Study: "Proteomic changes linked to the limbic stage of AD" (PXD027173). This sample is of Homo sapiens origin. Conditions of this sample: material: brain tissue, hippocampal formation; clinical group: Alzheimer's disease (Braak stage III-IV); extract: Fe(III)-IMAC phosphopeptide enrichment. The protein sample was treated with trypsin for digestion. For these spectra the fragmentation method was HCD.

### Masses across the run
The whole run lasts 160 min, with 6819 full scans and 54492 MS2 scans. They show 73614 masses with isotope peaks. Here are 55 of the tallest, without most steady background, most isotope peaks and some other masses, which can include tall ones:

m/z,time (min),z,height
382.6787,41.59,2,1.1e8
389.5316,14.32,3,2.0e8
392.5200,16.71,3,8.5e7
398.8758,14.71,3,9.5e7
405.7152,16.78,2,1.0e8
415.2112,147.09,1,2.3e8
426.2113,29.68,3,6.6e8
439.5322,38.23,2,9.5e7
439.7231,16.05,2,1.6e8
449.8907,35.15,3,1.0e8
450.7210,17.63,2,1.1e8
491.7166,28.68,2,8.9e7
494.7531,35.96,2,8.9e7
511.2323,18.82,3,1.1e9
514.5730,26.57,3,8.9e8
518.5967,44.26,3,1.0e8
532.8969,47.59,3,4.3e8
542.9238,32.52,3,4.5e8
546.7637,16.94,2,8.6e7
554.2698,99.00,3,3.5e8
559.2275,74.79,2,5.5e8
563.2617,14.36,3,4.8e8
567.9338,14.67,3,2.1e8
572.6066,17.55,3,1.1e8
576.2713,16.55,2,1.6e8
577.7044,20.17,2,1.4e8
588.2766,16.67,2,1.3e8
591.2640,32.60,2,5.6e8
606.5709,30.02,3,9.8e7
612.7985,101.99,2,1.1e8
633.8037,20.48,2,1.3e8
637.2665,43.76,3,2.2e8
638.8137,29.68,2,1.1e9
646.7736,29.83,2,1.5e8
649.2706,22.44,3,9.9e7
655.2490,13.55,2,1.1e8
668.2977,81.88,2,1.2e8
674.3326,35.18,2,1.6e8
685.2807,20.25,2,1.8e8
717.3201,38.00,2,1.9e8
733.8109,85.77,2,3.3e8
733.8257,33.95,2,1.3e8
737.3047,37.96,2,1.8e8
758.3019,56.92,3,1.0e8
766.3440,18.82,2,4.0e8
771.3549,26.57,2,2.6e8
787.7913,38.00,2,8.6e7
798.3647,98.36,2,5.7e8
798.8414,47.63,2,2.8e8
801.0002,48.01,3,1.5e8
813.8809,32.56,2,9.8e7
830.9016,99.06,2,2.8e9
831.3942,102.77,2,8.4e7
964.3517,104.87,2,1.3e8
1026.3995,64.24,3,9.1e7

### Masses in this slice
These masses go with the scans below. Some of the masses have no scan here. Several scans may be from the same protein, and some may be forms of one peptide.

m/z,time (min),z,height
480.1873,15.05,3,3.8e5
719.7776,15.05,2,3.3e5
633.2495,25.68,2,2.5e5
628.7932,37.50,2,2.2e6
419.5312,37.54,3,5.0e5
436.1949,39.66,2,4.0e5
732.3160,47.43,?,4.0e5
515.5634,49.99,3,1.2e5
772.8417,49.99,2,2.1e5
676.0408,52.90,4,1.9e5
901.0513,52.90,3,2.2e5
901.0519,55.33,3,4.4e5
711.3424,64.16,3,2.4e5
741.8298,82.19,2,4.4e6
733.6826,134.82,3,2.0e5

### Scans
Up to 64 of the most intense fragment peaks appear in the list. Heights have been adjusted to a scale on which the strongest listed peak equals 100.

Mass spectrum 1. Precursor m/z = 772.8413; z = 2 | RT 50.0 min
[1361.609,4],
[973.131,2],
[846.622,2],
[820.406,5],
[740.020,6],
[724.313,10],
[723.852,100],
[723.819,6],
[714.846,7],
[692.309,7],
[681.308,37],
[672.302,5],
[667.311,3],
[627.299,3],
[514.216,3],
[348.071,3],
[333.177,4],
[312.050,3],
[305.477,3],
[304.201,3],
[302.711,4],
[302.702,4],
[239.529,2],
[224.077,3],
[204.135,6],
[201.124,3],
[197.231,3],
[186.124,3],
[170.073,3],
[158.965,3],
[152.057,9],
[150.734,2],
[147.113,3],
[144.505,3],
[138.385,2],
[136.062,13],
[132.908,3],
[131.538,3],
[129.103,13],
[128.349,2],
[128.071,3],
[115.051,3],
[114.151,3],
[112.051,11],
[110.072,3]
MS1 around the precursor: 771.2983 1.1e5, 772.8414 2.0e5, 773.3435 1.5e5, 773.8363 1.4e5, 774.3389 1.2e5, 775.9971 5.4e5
Assignments: y1 (147.113), y2 (204.135), y3 (333.177), y6 (692.309), y7 (820.406), b2 (201.124), y1-H2O (129.103), y2-H2O (186.124), y12-H3PO4^2 (667.311), b5-H3PO4 (514.216), b6-H3PO4 (627.299), parent-H3PO4^2 (723.852)
First choice: LST(ph)DDLKTEEEGK
Reliability: fairly high, 90%
Next best: LS(ph)TDDLKTEEEGK, very low, 10%
Positional isomers that this scan does not fully resolve.
From: Sodium channel regulatory subunit beta-2 (SCN2B, O60939)

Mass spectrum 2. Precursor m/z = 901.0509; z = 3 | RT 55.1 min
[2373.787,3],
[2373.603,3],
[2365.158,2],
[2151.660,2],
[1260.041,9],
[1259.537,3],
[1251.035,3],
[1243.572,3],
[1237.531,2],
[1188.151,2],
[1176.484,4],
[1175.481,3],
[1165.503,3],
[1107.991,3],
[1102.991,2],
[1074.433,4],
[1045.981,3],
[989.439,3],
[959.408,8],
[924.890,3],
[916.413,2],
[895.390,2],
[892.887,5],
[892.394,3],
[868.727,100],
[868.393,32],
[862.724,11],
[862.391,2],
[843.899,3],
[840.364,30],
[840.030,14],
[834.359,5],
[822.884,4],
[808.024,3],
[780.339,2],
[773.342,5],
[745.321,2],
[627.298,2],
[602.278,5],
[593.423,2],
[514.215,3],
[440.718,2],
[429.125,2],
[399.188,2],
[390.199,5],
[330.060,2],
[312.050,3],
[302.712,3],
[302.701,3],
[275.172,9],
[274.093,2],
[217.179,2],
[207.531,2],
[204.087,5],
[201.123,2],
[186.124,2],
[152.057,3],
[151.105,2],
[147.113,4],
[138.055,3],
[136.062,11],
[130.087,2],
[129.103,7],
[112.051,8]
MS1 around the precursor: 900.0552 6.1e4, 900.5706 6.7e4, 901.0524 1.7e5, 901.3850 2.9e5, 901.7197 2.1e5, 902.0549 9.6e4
Assignments: y1 (147.113), y3 (275.172), y4 (390.199), y6 (602.278), y8 (773.342), y10 (959.408), y11 (1074.433), y12 (1175.481), y15^2 (745.321), y18^2 (924.890), y21^2 (1102.991), b2 (201.123), y1-H2O (129.103), y1-NH3 (130.087), b4-H3PO4 (399.188), b5-H3PO4 (514.215), b6-H3PO4 (627.298), b11-H3PO4 (1243.572), b15-H3PO4^2 (822.884), parent-H3PO4^3 (868.393), y12 M+1 (1176.484)
First choice: LST(ph)DDLKTEEEGKTDGEGNPDDGAK
Reliability: medium, 80%
Next best: LS(ph)TDDLKTEEEGKTDGEGNPDDGAK, very low, 15%
Positional isomers that this scan does not fully resolve.
From: Sodium channel regulatory subunit beta-2 (SCN2B, O60939)

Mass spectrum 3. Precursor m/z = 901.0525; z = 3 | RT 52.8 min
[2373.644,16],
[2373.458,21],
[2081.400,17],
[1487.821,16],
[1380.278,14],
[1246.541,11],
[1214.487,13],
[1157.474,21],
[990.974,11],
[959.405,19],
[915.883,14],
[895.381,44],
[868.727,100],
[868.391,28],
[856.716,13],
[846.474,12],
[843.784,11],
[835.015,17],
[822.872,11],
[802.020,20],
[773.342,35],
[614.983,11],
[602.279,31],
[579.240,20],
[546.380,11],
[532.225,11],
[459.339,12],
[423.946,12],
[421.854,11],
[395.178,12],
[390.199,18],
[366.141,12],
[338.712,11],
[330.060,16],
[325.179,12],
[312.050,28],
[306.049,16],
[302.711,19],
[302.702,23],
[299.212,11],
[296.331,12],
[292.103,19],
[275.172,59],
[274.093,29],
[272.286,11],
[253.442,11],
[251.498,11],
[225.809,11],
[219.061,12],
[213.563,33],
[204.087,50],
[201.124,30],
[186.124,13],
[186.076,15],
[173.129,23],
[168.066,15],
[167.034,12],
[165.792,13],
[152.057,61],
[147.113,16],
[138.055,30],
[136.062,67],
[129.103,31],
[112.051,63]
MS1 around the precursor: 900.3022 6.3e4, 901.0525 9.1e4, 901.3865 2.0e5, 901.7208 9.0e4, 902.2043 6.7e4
Assignments: y1 (147.113), y3 (275.172), y4 (390.199), y6 (602.279), y8 (773.342), y10 (959.405), b2 (201.124), b5 (532.225), y1-H2O (129.103), y12-H3PO4 (1157.474), y12-H3PO4^2 (579.240), y18-H3PO4^2 (915.883), a2 (173.129), parent-H3PO4^3 (868.391), parent-NH3^3 (895.381)
First choice: LSTDDLKTEEEGKT(ph)DGEGNPDDGAK
Reliability: fairly high, 90%
From: Sodium channel regulatory subunit beta-2 (SCN2B, O60939)

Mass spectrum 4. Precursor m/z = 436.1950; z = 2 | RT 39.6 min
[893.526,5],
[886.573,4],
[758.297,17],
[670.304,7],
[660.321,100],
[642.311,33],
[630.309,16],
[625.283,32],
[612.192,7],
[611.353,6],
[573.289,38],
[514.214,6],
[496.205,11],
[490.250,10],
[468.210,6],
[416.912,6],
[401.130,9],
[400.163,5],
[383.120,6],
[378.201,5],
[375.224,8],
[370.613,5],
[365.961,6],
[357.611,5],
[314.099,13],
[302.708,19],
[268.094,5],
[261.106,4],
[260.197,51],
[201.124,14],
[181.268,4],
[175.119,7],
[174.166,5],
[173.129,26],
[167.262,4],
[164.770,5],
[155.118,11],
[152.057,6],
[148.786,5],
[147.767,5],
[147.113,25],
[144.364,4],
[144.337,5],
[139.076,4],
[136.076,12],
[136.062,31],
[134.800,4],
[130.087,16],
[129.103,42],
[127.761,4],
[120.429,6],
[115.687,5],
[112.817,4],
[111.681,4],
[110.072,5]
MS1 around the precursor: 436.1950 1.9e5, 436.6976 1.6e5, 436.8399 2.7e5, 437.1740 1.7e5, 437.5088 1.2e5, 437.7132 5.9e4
Assignments: y1 (147.113), y2 (260.197), y3 (375.224), y4 (490.250), y6 (758.297), b2 (201.124), b5 (612.192), y1-H2O (129.103), y1-NH3 (130.087), y5-H3PO4 (573.289), y6-H3PO4 (660.321), b5-H3PO4 (514.214), a2 (173.129)
First choice: LST(ph)DDLK
Reliability: high, 98%
From: Sodium channel regulatory subunit beta-2 (SCN2B, O60939)

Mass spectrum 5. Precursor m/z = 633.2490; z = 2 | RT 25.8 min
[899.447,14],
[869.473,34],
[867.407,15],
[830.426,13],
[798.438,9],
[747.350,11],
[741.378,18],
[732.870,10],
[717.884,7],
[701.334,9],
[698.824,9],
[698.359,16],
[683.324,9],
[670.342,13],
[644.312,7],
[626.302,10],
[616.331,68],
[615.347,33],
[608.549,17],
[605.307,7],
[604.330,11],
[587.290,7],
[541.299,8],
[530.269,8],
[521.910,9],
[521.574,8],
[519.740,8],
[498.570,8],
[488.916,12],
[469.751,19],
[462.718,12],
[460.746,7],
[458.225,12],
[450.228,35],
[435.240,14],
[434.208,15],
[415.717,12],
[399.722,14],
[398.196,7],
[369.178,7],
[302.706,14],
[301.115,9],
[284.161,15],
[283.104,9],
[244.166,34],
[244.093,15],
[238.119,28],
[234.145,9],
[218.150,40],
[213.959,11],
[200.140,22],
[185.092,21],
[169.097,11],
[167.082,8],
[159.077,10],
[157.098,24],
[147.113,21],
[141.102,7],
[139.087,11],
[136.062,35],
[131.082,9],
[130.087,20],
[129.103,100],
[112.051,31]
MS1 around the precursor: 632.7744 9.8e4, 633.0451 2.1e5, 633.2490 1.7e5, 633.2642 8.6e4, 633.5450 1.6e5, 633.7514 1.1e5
Assignments: y6 (530.269), y7 (587.290), y8 (644.312), y9 (701.334), b3 (244.093), b4 (301.115), y8-H2O (626.302), y9-H2O (683.324), y11-H3PO4 (867.407), y11-H3PO4^2 (434.208), y12-H3PO4^2 (462.718), y14-H3PO4^2 (519.740), b4-H2O (283.104), a2 (159.077)
First choice: (ac)-SGGGPS(ph)GGGPGGSGR
Reliability: fairly high, 90%
From: Glycogen synthase kinase-3 alpha (GSK3A, P49840)

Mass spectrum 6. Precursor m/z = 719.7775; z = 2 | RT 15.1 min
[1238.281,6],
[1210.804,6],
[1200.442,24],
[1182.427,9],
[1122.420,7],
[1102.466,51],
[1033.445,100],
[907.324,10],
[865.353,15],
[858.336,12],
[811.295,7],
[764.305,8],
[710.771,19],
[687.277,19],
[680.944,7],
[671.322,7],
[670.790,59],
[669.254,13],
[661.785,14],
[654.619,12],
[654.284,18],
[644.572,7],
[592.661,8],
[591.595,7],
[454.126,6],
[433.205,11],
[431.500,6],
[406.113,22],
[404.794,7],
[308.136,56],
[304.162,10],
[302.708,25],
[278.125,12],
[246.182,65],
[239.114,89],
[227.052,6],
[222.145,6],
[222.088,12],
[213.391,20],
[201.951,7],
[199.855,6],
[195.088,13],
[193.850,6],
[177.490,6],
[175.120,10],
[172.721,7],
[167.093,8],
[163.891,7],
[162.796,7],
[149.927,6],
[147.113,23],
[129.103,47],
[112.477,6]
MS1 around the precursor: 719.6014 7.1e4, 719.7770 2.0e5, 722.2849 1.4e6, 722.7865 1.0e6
Assignments: y1 (175.120), y2 (304.162), y3 (433.205), y6 (764.305), y7 (865.353), y9 (1033.445), y10 (1200.442), y11^2 (669.254), b2 (239.114), b3 (406.113), y10-H3PO4 (1102.466), y10-H2O (1182.427), b3-H3PO4 (308.136), parent-H3PO4^2 (670.790), parent-H2O^2 (710.771)
First choice: THS(ph)PATSEDEER
Reliability: high, 99%
From: SH3 and multiple ankyrin repeat domains protein 1 (SHANK1, Q9Y566)

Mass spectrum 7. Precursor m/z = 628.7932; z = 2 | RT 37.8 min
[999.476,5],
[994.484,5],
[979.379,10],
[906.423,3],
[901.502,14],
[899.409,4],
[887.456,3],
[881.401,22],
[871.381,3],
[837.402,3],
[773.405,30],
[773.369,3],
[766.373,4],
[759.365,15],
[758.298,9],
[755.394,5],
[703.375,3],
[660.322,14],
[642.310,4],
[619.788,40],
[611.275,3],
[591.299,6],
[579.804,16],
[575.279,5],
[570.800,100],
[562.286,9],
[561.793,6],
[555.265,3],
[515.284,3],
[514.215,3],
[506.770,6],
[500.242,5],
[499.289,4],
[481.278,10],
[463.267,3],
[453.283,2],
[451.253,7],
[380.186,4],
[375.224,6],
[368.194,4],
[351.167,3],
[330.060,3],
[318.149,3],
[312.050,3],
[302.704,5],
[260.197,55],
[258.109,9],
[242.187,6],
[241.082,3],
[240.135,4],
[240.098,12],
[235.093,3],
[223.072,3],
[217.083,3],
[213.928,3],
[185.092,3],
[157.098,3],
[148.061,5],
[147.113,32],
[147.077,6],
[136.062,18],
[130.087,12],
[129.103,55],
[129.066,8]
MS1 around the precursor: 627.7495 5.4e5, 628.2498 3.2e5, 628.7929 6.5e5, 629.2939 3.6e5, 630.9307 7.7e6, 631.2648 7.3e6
Compared with scan 4, this peptide measures about 385.20 Da heavier. Shared peaks include scan 4's y1, y2, y3 and y6.
Assignments: y1 (147.113), y2 (260.197), y3 (375.224), y5 (591.299), y6 (758.298), y7 (871.381), y8 (999.476), y8^2 (500.242), b2 (258.109), b4 (499.289), y1-H2O (129.103), y1-NH3 (130.087), y2-H2O (242.187), y6-H3PO4 (660.322), y7-H3PO4 (773.405), y8-H3PO4 (901.502), y8-H3PO4^2 (451.253), y9-H3PO4^2 (515.284), y9-H2O^2 (555.265), b2-H2O (240.098), b2-NH3 (241.082), b3-H2O (368.194), b4-H2O (481.278), b8-H3PO4 (899.409), b8-H2O (979.379), parent-H3PO4^2 (579.804), parent-H2O^2 (619.788), TD internal (217.083)
First choice: EQKLS(ph)TDDLK
Reliability: high, 98%
From: Sodium channel regulatory subunit beta-2 (SCN2B, O60939)

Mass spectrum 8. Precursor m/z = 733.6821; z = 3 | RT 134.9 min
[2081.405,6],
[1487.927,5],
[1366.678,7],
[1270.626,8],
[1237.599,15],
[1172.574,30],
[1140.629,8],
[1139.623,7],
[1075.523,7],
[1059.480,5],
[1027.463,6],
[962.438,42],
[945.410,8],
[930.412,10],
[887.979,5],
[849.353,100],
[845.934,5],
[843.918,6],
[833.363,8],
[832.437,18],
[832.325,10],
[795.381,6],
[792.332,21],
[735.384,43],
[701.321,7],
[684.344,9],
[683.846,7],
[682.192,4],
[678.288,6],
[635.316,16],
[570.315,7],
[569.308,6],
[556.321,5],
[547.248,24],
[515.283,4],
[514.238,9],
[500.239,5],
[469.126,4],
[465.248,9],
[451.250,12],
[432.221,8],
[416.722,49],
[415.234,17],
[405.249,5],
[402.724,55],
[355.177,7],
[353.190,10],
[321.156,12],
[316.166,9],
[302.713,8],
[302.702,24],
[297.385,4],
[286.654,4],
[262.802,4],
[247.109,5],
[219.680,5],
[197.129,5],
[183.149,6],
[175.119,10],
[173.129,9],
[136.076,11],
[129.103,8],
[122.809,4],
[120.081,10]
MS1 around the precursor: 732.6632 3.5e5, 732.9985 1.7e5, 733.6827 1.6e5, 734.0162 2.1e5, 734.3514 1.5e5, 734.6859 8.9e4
Assignments: y1 (175.119), y3 (432.221), y4 (547.248), y5 (678.288), y6 (792.332), y7 (849.353), y8 (962.438), y9 (1075.523), y10 (1172.574), y11^2 (635.316), y12 (1366.678), y12^2 (683.846), b2 (197.129), b4 (415.234), b6 (569.308), b8 (833.363), b9 (930.412), b10 (1027.463), b12 (1237.599), y7-NH3 (832.325), y8-NH3 (945.410), y16-H3PO4^2 (843.918), b8-H3PO4 (735.384), b9-H3PO4 (832.437), b12-H3PO4 (1139.623), PFA internal (316.166), PPPL internal (405.249), F immonium (120.081), y12^2 M+1 (684.344), b12-H3PO4 M+1 (1140.629)
First choice: VPFAPGPS(ph)PPPLLGNMDQER
Reliability: high, 98%
From: GRB10-interacting GYF protein 1 (GIGYF1, O75420)

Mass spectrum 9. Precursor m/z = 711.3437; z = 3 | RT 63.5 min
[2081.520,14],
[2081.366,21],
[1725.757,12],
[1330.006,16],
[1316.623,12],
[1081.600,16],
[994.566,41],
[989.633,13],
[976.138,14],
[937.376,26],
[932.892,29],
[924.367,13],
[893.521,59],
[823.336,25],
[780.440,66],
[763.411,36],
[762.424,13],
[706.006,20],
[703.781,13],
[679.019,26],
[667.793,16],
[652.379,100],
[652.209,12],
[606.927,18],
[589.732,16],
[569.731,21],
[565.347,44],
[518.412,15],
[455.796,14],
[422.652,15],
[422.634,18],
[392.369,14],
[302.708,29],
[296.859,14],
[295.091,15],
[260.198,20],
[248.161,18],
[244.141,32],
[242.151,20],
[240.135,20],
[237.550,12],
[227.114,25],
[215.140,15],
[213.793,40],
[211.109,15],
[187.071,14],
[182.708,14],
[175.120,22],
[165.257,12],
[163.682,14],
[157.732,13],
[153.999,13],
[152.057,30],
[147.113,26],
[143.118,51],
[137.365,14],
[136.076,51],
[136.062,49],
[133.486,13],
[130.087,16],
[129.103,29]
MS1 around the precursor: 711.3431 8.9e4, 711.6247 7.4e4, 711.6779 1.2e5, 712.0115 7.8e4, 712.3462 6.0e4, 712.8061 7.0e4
Assignments: y1 (147.113), y2 (260.198), y5 (565.347), y6 (652.379), y7 (780.440), y8 (893.521), y9 (994.566), y10 (1081.600), b2 (244.141), b7 (823.336), b8 (937.376), b10^2 (569.731), y1-H2O (129.103), y1-NH3 (130.087), y7-H2O (762.424), y7-NH3 (763.411), b2-NH3 (227.114), b12-H2O^2 (667.793), TL internal (215.140), LQ internal (242.151)
First choice: SRPSS(ph)DLNNSTLQSPAHLK
Reliability: low, 60%
Next best: SRPS(ph)SDLNNSTLQSPAHLK, low, 40%
Positional isomers that this scan does not fully resolve.
From: Serine/threonine-protein kinase MARK1 (MARK1, Q9P0L2)

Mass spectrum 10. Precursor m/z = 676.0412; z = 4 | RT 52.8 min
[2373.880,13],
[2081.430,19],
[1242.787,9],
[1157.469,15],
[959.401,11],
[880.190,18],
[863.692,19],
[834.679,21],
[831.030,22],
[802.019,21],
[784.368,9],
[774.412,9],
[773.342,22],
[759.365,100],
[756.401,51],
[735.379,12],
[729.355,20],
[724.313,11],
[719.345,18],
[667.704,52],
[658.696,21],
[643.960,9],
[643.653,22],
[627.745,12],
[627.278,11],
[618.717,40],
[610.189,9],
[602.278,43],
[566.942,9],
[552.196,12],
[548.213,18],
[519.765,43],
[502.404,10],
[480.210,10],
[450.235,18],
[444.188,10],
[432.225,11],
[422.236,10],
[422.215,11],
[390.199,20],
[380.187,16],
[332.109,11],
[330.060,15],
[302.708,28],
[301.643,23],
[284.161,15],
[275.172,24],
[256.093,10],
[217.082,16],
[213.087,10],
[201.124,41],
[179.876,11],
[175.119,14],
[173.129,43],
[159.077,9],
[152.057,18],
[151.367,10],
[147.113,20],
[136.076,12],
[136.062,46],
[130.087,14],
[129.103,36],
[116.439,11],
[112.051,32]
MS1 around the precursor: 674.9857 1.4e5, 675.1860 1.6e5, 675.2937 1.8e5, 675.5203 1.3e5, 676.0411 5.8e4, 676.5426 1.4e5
Assignments: y1 (147.113), y3 (275.172), y4 (390.199), y6 (602.278), y6^2 (301.643), y8 (773.342), y10 (959.401), y10^2 (480.210), b2 (201.124), y1-H2O (129.103), y1-NH3 (130.087), y12-H3PO4 (1157.469), b3-H2O (284.161), a2 (173.129), TDD internal (332.109)
First choice: LSTDDLKTEEEGKT(ph)DGEGNPDDGAK
Reliability: very low, 35%
Next best: LSTDDLKT(ph)EEEGKTDGEGNPDDGAK, very low, 35%; LST(ph)DDLKTEEEGKTDGEGNPDDGAK, very low, 15%
Positional isomers that this scan does not fully resolve.
From: Sodium channel regulatory subunit beta-2 (SCN2B, O60939)

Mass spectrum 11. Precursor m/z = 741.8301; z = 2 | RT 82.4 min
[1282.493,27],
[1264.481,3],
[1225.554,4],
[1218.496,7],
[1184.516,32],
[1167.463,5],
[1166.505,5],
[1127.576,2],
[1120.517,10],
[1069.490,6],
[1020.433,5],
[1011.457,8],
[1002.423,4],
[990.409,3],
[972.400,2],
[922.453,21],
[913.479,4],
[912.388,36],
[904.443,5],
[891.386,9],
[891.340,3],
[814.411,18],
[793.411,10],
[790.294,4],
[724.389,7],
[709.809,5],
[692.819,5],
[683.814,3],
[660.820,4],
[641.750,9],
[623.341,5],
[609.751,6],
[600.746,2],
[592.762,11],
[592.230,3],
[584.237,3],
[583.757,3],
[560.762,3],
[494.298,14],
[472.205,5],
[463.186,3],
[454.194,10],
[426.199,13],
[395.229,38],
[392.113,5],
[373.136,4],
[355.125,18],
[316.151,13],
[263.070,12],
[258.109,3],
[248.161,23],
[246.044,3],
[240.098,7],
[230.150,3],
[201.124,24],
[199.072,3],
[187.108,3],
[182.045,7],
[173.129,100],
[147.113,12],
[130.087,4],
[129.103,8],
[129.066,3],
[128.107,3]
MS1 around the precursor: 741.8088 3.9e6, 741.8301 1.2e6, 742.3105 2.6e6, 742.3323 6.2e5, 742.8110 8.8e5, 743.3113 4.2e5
Assignments: y1 (147.113), y7 (912.388), y8 (1011.457), y10 (1225.554), b2 (258.109), b3 (373.136), b4 (472.205), y1-H2O (129.103), y1-NH3 (130.087), y7-H3PO4 (814.411), y8-H3PO4 (913.479), y10-H3PO4 (1127.576), b2-H2O (240.098), b3-H2O (355.125), b4-H2O (454.194)
First choice: EQDVVPFQES(ph)PK
Reliability: fairly high, 90%
From: SH3 and multiple ankyrin repeat domains protein 1 (SHANK1, Q9Y566)

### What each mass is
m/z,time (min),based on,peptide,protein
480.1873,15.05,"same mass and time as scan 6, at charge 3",THS(ph)PATSEDEER,SHANK1
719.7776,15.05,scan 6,THS(ph)PATSEDEER,SHANK1
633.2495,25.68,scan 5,(ac)-SGGGPS(ph)GGGPGGSGR,GSK3A
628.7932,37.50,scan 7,EQKLS(ph)TDDLK,SCN2B
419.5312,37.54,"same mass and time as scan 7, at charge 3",EQKLS(ph)TDDLK,SCN2B
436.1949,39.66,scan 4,LST(ph)DDLK,SCN2B
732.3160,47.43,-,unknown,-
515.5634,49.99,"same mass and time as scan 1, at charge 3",LST(ph)DDLKTEEEGK (site uncertain),SCN2B
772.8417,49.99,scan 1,LST(ph)DDLKTEEEGK (site uncertain),SCN2B
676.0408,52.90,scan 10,LSTDDLKTEEEGKT(ph)DGEGNPDDGAK (site uncertain),SCN2B
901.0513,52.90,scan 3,LSTDDLKTEEEGKT(ph)DGEGNPDDGAK,SCN2B
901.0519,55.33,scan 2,LST(ph)DDLKTEEEGKTDGEGNPDDGAK (site uncertain),SCN2B
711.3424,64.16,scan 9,SRPSS(ph)DLNNSTLQSPAHLK (site uncertain),MARK1
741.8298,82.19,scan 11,EQDVVPFQES(ph)PK,SHANK1
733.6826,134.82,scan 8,VPFAPGPS(ph)PPPLLGNMDQER,GIGYF1

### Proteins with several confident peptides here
- Scans 1, 2, 3, 4, 7 and 10: 4 peptides of Sodium channel regulatory subunit beta-2 (SCN2B, O60939). These scans cover residues 188-215 of its 215 residues.
- Scans 6 and 11: 2 peptides of SH3 and multiple ankyrin repeat domains protein 1 (SHANK1, Q9Y566). These scans cover residues 2-13 and 404-415 of its 2161 residues.